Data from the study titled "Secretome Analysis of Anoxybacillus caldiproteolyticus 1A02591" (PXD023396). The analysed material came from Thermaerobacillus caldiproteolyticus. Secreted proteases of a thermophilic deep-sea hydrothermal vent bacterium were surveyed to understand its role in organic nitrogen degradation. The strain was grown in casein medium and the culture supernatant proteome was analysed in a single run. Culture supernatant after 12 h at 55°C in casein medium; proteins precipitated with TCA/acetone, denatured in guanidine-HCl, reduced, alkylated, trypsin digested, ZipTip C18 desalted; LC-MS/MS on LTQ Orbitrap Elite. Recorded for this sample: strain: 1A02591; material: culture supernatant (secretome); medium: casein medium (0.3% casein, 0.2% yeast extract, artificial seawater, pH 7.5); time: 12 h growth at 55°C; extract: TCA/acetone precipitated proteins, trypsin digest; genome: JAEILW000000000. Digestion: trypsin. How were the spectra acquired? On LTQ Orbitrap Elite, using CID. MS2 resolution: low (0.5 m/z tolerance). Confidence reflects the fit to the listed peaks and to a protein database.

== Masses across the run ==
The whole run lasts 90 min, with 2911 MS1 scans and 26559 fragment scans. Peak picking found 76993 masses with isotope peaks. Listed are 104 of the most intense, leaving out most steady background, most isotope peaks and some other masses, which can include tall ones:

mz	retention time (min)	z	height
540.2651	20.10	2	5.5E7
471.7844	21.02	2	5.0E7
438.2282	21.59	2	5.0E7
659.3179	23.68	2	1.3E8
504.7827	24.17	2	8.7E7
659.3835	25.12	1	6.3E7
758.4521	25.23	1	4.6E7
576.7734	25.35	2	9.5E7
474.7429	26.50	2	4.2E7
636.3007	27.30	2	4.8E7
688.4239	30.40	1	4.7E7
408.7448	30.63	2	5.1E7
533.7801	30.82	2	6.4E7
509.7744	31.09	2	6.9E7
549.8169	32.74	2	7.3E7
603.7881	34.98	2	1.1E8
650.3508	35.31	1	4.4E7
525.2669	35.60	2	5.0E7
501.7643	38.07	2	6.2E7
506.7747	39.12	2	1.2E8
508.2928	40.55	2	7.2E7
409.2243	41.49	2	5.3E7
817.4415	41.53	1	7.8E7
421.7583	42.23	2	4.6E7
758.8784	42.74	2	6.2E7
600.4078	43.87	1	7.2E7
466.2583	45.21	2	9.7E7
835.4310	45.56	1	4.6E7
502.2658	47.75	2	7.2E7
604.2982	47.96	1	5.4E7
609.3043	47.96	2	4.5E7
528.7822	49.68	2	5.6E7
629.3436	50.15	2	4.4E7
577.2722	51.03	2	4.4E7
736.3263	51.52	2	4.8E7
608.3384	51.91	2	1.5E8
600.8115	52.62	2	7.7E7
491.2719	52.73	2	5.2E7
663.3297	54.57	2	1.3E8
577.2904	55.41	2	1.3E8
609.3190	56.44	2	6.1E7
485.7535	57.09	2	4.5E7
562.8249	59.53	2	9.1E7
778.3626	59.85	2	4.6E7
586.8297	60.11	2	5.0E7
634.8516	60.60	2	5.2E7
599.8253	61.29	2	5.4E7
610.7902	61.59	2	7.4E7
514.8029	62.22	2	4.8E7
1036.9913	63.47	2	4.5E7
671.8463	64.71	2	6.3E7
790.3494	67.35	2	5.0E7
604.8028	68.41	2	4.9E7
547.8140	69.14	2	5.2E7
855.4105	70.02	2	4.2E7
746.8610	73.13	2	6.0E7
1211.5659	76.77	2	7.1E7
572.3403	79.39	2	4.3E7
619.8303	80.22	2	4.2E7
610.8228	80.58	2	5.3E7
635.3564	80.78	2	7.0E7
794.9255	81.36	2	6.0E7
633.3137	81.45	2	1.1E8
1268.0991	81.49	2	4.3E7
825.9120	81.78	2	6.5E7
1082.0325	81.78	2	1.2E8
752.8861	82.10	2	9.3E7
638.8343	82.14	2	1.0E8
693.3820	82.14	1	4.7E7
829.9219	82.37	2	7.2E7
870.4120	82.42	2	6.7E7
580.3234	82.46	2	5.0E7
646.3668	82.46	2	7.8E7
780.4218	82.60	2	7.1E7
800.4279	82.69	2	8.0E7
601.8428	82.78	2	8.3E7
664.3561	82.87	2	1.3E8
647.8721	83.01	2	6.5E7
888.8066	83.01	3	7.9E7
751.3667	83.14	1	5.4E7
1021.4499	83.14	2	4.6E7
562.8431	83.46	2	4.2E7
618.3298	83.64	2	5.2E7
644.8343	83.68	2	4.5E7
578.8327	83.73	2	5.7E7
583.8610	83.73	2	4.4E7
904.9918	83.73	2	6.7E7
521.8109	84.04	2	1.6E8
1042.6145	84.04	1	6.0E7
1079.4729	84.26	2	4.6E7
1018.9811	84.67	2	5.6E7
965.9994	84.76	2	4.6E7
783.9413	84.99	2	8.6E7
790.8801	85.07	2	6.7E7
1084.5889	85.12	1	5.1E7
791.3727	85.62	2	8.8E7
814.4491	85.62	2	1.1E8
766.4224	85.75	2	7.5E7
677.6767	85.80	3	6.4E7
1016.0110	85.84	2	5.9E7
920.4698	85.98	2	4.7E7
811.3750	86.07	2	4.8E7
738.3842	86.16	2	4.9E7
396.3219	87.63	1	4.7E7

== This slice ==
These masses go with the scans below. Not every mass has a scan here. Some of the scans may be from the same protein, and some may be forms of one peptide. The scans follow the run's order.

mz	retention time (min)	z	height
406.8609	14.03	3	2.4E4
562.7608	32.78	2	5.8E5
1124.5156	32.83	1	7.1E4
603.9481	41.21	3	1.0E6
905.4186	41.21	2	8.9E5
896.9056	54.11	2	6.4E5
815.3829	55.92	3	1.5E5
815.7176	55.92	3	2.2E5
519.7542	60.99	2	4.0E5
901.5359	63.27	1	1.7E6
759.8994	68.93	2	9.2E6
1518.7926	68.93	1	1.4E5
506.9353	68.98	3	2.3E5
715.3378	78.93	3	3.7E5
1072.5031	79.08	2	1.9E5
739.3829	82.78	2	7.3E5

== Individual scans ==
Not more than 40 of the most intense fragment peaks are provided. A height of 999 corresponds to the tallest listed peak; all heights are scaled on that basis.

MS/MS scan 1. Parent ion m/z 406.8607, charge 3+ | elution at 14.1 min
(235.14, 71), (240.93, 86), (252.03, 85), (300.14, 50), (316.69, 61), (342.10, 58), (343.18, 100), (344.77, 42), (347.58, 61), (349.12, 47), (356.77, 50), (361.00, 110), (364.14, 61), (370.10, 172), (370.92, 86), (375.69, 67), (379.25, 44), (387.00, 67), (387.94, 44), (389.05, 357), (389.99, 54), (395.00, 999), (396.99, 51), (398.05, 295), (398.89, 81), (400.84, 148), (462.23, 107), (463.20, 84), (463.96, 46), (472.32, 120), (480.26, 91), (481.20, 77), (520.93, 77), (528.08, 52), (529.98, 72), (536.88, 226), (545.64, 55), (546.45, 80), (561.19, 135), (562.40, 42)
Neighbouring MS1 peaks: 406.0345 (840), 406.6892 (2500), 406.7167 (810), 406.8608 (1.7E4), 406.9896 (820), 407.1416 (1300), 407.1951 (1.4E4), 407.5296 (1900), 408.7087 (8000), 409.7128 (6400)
Possible identities:
1. C[Carbamidomethyl]PESGAHPVHK 55%
2. anything else 45%
Source protein: Probable nitronate monooxygenase (HNR31_002950, A0A7V9Z8S3, Thermaerobacillus caldiproteolyticus), if the peptide is right
Interpreted peaks: 344.77 y6²⁺, 370.10 b7²⁺, 387.00 b3, 462.23 y4-H2O, 480.26 y4, 536.88 b10²⁺

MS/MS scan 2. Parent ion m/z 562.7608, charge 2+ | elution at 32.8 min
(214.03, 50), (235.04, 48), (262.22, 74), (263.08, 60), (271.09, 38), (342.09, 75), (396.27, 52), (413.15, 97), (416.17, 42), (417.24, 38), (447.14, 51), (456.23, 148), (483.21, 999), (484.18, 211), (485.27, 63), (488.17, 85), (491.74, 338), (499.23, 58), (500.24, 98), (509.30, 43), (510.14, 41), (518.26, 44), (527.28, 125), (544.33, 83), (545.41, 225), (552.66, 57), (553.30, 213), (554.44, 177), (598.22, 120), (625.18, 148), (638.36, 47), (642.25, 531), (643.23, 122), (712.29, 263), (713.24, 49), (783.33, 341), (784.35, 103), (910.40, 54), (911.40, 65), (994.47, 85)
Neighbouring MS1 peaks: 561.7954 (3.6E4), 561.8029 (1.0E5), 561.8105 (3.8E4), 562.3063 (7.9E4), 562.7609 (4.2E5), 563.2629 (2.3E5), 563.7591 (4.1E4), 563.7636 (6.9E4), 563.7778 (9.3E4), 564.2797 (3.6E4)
Possible identities:
1. AAAQANDPHVM 99%
Source protein: Probable nitronate monooxygenase (HNR31_002950, A0A7V9Z8S3, Thermaerobacillus caldiproteolyticus)
Interpreted peaks: 214.03 b3, 342.09 b4, 396.27 b5-NH3, 413.15 b5, 447.14 y8-H2O²⁺, 456.23 y8²⁺, 483.21 y4, 484.18 y4+i, 488.17 b10²⁺, 491.74 y9²⁺, 499.23 a6, 509.30 b6-H2O, 518.26 y10-H2O²⁺, 527.28 b6, 598.22 y5, 625.18 b7-NH3, 642.25 b7, 643.23 b7+i, 712.29 y6, 713.24 y6+i, 783.33 y7, 784.35 y7+i, 911.40 y8

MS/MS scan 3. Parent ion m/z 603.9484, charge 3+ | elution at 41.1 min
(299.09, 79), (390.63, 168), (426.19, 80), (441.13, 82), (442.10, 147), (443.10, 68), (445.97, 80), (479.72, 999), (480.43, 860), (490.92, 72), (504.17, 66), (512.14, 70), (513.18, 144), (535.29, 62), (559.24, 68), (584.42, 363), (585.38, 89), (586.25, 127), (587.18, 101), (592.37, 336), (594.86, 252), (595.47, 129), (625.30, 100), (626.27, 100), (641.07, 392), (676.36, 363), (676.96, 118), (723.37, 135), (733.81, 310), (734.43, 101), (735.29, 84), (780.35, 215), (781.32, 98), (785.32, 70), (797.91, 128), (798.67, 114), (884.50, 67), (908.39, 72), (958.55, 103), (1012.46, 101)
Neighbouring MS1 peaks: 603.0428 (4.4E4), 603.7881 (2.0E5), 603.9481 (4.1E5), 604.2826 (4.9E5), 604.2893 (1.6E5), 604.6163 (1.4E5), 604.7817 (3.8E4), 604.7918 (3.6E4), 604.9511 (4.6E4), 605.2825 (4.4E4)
Possible identities:
1. QSGADALC[Carbamidomethyl]VQGPEAGGHR 99%
Source protein: Probable nitronate monooxygenase (HNR31_002950, A0A7V9Z8S3, Thermaerobacillus caldiproteolyticus)
Interpreted peaks: 390.63 y8²⁺, 426.19 y4, 441.13 b5-H2O, 442.10 b5-NH3, 504.17 y10²⁺, 512.14 b6-H2O, 513.18 b6-NH3, 535.29 b11-H2O²⁺, 584.42 y11²⁺, 625.30 b7-H2O, 626.27 y6, 641.07 y12²⁺, 676.36 y13²⁺, 723.37 y7, 733.81 y14²⁺, 780.35 y8, 781.32 y8+i, 785.32 b8-H2O, 797.91 y16²⁺, 884.50 b9-H2O, 908.39 y9, 1012.46 b10-H2O

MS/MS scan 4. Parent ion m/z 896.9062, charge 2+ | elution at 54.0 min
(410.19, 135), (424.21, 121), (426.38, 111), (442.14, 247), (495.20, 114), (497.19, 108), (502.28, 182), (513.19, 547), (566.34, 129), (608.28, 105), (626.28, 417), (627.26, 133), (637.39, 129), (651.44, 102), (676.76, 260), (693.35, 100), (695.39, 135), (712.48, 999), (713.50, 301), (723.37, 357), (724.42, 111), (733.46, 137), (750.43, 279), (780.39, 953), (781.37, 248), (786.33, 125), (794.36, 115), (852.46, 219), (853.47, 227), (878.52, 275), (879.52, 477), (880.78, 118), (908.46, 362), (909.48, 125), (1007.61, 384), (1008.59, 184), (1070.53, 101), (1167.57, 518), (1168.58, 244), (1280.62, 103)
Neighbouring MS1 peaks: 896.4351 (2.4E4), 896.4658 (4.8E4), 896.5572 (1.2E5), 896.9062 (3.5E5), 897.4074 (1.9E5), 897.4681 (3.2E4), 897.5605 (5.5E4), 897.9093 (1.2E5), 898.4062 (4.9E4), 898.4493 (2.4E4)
Against scan 3, this peptide measures about 17.03 Da lighter. The peaks in common include scan 3's y4, y7, y8 and y9.
Possible identities:
1. [Gln->pyro-Glu]-QSGADALC[Carbamidomethyl]VQGPEAGGHR 99%
Source protein: Probable nitronate monooxygenase (HNR31_002950, A0A7V9Z8S3, Thermaerobacillus caldiproteolyticus)
Interpreted peaks: 424.21 b5-H2O, 426.38 y4, 442.14 b5, 495.20 b6-H2O, 497.19 y5, 513.19 b6, 608.28 b7-H2O or y6-H2O, 626.28 y6 or b7, 723.37 y7, 724.42 y7+i, 780.39 y8, 781.37 y8+i, 786.33 b8, 908.46 y9, 909.48 y9+i, 1007.61 y10, 1008.59 y10+i, 1070.53 b11, 1167.57 y11, 1168.58 y11+i, 1280.62 y12

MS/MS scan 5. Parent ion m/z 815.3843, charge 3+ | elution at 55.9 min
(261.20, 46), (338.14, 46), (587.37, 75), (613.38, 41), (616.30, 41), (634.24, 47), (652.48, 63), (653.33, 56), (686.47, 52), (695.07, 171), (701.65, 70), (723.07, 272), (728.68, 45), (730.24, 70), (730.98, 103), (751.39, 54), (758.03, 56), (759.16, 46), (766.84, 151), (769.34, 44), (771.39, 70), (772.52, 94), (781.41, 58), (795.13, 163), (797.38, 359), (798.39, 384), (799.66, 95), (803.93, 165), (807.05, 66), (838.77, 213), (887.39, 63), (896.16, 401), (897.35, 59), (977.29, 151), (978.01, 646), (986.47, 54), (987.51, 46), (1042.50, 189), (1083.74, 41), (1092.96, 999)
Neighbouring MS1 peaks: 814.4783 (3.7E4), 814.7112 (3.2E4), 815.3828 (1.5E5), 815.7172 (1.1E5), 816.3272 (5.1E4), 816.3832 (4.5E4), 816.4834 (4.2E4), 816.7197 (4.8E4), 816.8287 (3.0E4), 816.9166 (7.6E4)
Possible identities:
1. FLTEYDSEAPAAYPHVHHMTK 90%
Source protein: Probable nitronate monooxygenase (HNR31_002950, A0A7V9Z8S3, Thermaerobacillus caldiproteolyticus)
Interpreted peaks: 261.20 b2, 695.07 y12²⁺, 751.39 b6-H2O, 766.84 b20³⁺ or y20³⁺, 769.34 b6, 795.13 y14²⁺, 838.77 y15²⁺, 896.16 y16²⁺, 977.29 y17²⁺, 986.47 y8, 1092.96 y19²⁺

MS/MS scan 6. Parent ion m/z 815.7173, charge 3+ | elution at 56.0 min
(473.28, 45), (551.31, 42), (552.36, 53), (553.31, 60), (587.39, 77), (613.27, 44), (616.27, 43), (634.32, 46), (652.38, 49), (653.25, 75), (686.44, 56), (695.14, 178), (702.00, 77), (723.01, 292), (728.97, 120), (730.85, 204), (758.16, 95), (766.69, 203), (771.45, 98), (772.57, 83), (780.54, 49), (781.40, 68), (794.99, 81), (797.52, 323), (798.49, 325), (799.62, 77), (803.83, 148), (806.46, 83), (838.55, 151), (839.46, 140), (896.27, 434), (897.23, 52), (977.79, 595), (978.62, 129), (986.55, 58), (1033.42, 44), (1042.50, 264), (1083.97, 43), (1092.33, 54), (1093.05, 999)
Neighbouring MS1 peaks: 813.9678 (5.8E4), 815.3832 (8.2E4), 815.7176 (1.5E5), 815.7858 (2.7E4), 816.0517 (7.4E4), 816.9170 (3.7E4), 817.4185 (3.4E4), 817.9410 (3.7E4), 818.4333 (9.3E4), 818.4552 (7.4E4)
Possible identities:
1. FLTEYDSEAPAAYPHVHHMTK at M+1 90%
Source protein: Probable nitronate monooxygenase (HNR31_002950, A0A7V9Z8S3, Thermaerobacillus caldiproteolyticus)
Interpreted peaks: 473.28 b4-H2O, 653.25 y5, 695.14 y12²⁺ or y18³⁺, 728.97 y19³⁺, 730.85 y13²⁺, 766.69 y20³⁺ or b20³⁺, 794.99 y14²⁺, 896.27 y16²⁺ or b16²⁺, 977.79 y17²⁺, 986.55 y8

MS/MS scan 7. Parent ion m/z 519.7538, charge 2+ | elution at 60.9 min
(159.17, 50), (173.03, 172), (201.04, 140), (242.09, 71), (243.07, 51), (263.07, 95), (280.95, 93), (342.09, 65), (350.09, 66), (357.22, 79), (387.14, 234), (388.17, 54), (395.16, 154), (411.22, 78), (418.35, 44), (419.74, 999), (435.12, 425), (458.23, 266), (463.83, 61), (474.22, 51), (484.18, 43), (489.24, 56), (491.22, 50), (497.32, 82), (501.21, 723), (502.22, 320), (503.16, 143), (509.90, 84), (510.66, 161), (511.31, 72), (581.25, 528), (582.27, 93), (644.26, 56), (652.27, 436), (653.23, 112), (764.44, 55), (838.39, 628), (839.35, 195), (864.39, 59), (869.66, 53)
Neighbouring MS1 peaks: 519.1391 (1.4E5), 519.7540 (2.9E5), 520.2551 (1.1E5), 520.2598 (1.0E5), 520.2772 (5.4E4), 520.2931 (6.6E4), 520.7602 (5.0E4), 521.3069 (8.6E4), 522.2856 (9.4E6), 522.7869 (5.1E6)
Possible identities:
1. SLWAGEGYR 99%
Source protein: Probable nitronate monooxygenase (HNR31_002950, A0A7V9Z8S3, Thermaerobacillus caldiproteolyticus)
Interpreted peaks: 159.17 imm. W, 173.03 a2, 201.04 b2, 263.07 y4²⁺, 387.14 b3, 388.17 b3+i, 395.16 y3, 419.74 y7²⁺, 458.23 b4, 497.32 b5-H2O, 510.66 prec-H2O²⁺, 581.25 y5, 582.27 y5+i, 644.26 b6, 652.27 y6, 653.23 y6+i, 838.39 y7, 839.35 y7+i, 864.39 b8

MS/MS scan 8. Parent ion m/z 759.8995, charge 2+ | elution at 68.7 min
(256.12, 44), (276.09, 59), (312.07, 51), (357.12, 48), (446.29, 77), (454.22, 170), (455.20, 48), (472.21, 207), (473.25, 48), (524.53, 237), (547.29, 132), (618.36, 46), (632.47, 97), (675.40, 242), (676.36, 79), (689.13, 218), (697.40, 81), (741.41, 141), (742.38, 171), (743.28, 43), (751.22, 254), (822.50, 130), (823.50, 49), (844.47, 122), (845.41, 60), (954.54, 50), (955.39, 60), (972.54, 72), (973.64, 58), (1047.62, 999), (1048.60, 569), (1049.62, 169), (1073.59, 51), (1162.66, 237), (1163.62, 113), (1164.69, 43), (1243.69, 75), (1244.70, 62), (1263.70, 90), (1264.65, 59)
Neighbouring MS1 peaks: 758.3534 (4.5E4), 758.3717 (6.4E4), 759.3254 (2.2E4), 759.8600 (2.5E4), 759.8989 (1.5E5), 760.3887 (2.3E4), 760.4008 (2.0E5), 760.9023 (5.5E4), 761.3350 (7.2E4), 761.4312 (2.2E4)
Possible identities:
1. AALTDPQFGATAVTR 99%
Source protein: Probable nitronate monooxygenase (HNR31_002950, A0A7V9Z8S3, Thermaerobacillus caldiproteolyticus)
Interpreted peaks: 256.12 b3, 276.09 y2, 446.29 y4, 454.22 b5-H2O, 455.20 b5-H2O+i, 472.21 b5, 473.25 b5+i, 524.53 y10²⁺, 547.29 y5, 618.36 y6, 632.47 y12²⁺, 675.40 y7, 676.36 y7+i, 689.13 y13²⁺, 697.40 b7, 751.22 prec-H2O²⁺, 822.50 y8, 823.50 y8+i, 844.47 b8, 845.41 b8+i, 954.54 b10-H2O, 955.39 b10-NH3, 972.54 b10, 1047.62 y10, 1048.60 y10+i, 1073.59 b11, 1162.66 y11, 1163.62 y11+i, 1243.69 b13, 1244.70 b13+i, 1263.70 y12, 1264.65 y12+i

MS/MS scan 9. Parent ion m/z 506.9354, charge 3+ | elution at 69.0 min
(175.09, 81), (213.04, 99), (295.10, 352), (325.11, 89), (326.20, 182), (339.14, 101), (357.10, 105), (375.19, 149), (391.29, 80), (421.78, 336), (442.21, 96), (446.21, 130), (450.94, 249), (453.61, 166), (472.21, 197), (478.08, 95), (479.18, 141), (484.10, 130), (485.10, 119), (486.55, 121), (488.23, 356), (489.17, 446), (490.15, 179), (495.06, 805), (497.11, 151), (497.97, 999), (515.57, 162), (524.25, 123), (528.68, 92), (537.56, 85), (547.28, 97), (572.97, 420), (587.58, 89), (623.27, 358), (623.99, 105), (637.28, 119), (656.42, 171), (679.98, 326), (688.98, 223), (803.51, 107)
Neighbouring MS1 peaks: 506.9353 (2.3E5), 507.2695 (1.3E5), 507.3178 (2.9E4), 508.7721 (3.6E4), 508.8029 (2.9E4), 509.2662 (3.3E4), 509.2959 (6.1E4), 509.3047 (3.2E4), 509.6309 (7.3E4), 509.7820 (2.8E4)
Same neutral mass as scan 8, at another charge and at about the same time. The peaks in common include scan 8's b5, y4, y5, y10²⁺ and y13²⁺.
Possible identities:
1. AALTDPQFGATAVTR 99%
Source protein: Probable nitronate monooxygenase (HNR31_002950, A0A7V9Z8S3, Thermaerobacillus caldiproteolyticus)
Interpreted peaks: 175.09 y1, 339.14 b4-H2O, 357.10 b4, 375.19 y3, 442.21 b9-H2O²⁺, 446.21 y4, 472.21 b5, 524.25 y10²⁺, 537.56 b11²⁺, 547.28 y5, 572.97 b12²⁺, 688.98 y13²⁺

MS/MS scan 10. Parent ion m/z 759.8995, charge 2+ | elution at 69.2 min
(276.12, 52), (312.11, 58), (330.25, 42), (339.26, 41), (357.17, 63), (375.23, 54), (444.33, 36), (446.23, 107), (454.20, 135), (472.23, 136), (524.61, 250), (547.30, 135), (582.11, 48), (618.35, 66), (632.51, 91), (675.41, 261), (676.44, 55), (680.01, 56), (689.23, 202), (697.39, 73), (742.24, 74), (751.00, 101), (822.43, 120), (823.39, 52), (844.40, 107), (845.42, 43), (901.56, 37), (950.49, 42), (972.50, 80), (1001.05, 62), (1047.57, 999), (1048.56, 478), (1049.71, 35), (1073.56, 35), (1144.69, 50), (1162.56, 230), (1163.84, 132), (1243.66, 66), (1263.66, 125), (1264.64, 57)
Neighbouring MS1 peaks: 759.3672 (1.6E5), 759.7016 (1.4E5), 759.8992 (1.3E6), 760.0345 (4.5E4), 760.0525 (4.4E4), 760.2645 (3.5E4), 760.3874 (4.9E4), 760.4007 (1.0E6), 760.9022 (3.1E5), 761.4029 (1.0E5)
The same precursor as scan 8. The peaks in common include that scan's y7, y8, y10, y10²⁺, y11, y12, y12²⁺ and y13²⁺.
Possible identities:
1. AALTDPQFGATAVTR 99%
Source protein: Probable nitronate monooxygenase (HNR31_002950, A0A7V9Z8S3, Thermaerobacillus caldiproteolyticus)
Interpreted peaks: 276.12 y2, 339.26 b4-H2O, 357.17 b4, 375.23 y3, 444.33 a5, 446.23 y4, 454.20 b5-H2O, 472.23 b5, 524.61 y10²⁺, 547.30 y5, 618.35 y6, 632.51 y12²⁺, 675.41 y7, 676.44 y7+i, 680.01 y13-H2O²⁺, 689.23 y13²⁺, 697.39 b7, 751.00 prec-H2O²⁺, 822.43 y8, 823.39 y8+i, 844.40 b8, 845.42 b8+i, 901.56 b9, 950.49 y9, 972.50 b10, 1047.57 y10, 1048.56 y10+i, 1073.56 b11, 1162.56 y11, 1243.66 b13, 1263.66 y12, 1264.64 y12+i

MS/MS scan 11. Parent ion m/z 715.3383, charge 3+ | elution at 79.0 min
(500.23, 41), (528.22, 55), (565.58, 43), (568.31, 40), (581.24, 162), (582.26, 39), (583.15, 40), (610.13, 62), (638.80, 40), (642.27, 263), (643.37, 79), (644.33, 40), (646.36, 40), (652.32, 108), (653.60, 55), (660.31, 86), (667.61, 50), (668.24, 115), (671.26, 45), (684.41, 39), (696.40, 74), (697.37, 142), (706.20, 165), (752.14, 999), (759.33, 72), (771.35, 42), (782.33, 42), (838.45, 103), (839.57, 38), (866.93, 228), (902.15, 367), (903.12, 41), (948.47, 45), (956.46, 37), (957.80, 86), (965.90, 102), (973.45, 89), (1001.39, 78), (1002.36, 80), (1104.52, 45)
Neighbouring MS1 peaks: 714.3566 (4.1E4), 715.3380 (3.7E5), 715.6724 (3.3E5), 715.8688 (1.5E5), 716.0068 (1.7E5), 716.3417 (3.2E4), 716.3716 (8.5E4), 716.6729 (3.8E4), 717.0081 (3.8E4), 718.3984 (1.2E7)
Against scan 2, the neutral mass is about 1019.49 Da heavier. Shared peaks include scan 2's b7. Shifted by that mass, divided by the ion's charge: that scan's y8²⁺ to 965.90 (y17²⁺ here), y9²⁺ to 1001.39 (y18²⁺ here).
Possible identities:
1. AAAQANDPHVMSLWAGEGYR 90%
Source protein: Probable nitronate monooxygenase (HNR31_002950, A0A7V9Z8S3, Thermaerobacillus caldiproteolyticus)
Interpreted peaks: 581.24 y5, 582.26 y5+i, 642.27 b7, 643.37 b7+i, 652.32 y6, 668.24 y18³⁺, 752.14 y13²⁺, 782.33 b15²⁺, 838.45 y7, 839.57 y7+i, 902.15 y16²⁺, 965.90 y17²⁺, 1001.39 y18²⁺

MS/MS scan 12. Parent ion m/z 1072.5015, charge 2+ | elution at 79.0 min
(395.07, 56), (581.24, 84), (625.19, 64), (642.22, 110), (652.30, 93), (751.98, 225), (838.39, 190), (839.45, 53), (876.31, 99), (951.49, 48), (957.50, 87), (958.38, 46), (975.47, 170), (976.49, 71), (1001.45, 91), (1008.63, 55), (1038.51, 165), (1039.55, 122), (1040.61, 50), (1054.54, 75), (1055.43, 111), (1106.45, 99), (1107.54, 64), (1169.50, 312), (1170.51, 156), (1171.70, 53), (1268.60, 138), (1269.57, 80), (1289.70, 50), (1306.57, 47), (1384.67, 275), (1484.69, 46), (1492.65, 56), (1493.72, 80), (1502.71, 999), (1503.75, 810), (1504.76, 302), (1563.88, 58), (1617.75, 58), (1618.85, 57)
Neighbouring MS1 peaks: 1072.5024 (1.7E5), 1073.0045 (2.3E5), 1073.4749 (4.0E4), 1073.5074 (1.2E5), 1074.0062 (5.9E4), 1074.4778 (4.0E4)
The same neutral mass as scan 11, in a different charge state and at about the same time. Recurring here: scan 11's b7, y5, y6, y7, y13²⁺ and y18²⁺.
Possible identities:
1. AAAQANDPHVMSLWAGEGYR 99%
Source protein: Probable nitronate monooxygenase (HNR31_002950, A0A7V9Z8S3, Thermaerobacillus caldiproteolyticus)
Interpreted peaks: 581.24 y5, 625.19 b7-NH3, 642.22 b7, 652.30 y6, 751.98 y13²⁺, 838.39 y7, 839.45 y7+i, 876.31 b9, 951.49 y8, 975.47 b10, 976.49 b10+i, 1001.45 y18²⁺, 1038.51 y9, 1039.55 y9+i, 1106.45 b11, 1107.54 b11+i, 1169.50 y10, 1170.51 y10+i, 1268.60 y11, 1269.57 y11+i, 1289.70 b13-NH3, 1306.57 b13, 1484.69 y13-H2O, 1492.65 b14, 1502.71 y13, 1503.75 y13+i, 1563.88 b15, 1617.75 y14, 1618.85 y14+i

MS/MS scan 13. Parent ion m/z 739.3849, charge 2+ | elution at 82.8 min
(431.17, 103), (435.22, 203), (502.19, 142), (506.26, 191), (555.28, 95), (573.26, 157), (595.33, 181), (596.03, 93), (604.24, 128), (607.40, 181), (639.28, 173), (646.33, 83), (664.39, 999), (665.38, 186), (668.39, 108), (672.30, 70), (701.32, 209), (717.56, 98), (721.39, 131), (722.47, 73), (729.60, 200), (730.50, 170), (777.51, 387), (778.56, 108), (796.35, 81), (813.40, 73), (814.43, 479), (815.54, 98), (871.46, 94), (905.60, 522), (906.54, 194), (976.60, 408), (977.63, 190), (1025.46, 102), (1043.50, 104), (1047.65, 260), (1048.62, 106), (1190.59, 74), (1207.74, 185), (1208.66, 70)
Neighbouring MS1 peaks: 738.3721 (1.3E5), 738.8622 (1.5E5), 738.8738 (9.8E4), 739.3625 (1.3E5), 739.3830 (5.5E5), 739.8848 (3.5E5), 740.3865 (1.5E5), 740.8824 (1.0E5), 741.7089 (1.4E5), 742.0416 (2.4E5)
Possible identities:
1. AAGAC[Carbamidomethyl]AAQLGTAFLR 99%
Source protein: Probable nitronate monooxygenase (HNR31_002950, A0A7V9Z8S3, Thermaerobacillus caldiproteolyticus)
Interpreted peaks: 431.17 b5, 435.22 y3, 502.19 b6, 506.26 y4, 555.28 b7-H2O, 573.26 b7, 607.40 y5, 646.33 y6-H2O, 664.39 y6, 665.38 y6+i, 668.39 y13²⁺, 701.32 b8, 777.51 y7, 778.56 y7+i, 796.35 b9-H2O, 814.43 b9, 815.54 b9+i, 871.46 b10, 905.60 y8, 906.54 y8+i, 976.60 y9, 977.63 y9+i, 1025.46 b12-H2O, 1043.50 b12, 1047.65 y10, 1048.62 y10+i, 1190.59 b13, 1207.74 y11, 1208.66 y11+i

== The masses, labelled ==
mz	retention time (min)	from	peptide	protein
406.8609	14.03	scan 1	C[Carbamidomethyl]PESGAHPVHK (uncertain)	Probable nitronate monooxygenase (A0A7V9Z8S3), if the peptide is right
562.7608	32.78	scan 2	AAAQANDPHVM	Probable nitronate monooxygenase (A0A7V9Z8S3)
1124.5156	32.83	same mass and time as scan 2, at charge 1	AAAQANDPHVM	Probable nitronate monooxygenase (A0A7V9Z8S3)
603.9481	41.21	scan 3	QSGADALC[Carbamidomethyl]VQGPEAGGHR	Probable nitronate monooxygenase (A0A7V9Z8S3)
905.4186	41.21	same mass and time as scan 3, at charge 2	QSGADALC[Carbamidomethyl]VQGPEAGGHR	Probable nitronate monooxygenase (A0A7V9Z8S3)
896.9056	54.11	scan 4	[Gln->pyro-Glu]-QSGADALC[Carbamidomethyl]VQGPEAGGHR	Probable nitronate monooxygenase (A0A7V9Z8S3)
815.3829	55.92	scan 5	FLTEYDSEAPAAYPHVHHMTK	Probable nitronate monooxygenase (A0A7V9Z8S3)
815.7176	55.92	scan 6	FLTEYDSEAPAAYPHVHHMTK at M+1	Probable nitronate monooxygenase (A0A7V9Z8S3)
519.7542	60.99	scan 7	SLWAGEGYR	Probable nitronate monooxygenase (A0A7V9Z8S3)
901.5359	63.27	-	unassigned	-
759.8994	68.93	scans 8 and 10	AALTDPQFGATAVTR	Probable nitronate monooxygenase (A0A7V9Z8S3)
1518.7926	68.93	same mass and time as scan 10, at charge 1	AALTDPQFGATAVTR	Probable nitronate monooxygenase (A0A7V9Z8S3)
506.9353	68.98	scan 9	AALTDPQFGATAVTR	Probable nitronate monooxygenase (A0A7V9Z8S3)
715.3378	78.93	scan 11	AAAQANDPHVMSLWAGEGYR	Probable nitronate monooxygenase (A0A7V9Z8S3)
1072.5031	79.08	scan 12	AAAQANDPHVMSLWAGEGYR	Probable nitronate monooxygenase (A0A7V9Z8S3)
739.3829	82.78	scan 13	AAGAC[Carbamidomethyl]AAQLGTAFLR	Probable nitronate monooxygenase (A0A7V9Z8S3)

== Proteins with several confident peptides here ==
- Scans 2, 3, 4, 5, 6, 7, 8, 9, 10, 11, 12 and 13: 7 peptides of Probable nitronate monooxygenase (HNR31_002950, A0A7V9Z8S3, Thermaerobacillus caldiproteolyticus). These scans cover residues 158-175, 222-236, 248-262, 276-296 and 301-320 of its 356 residues. Scan 1 may belong here too.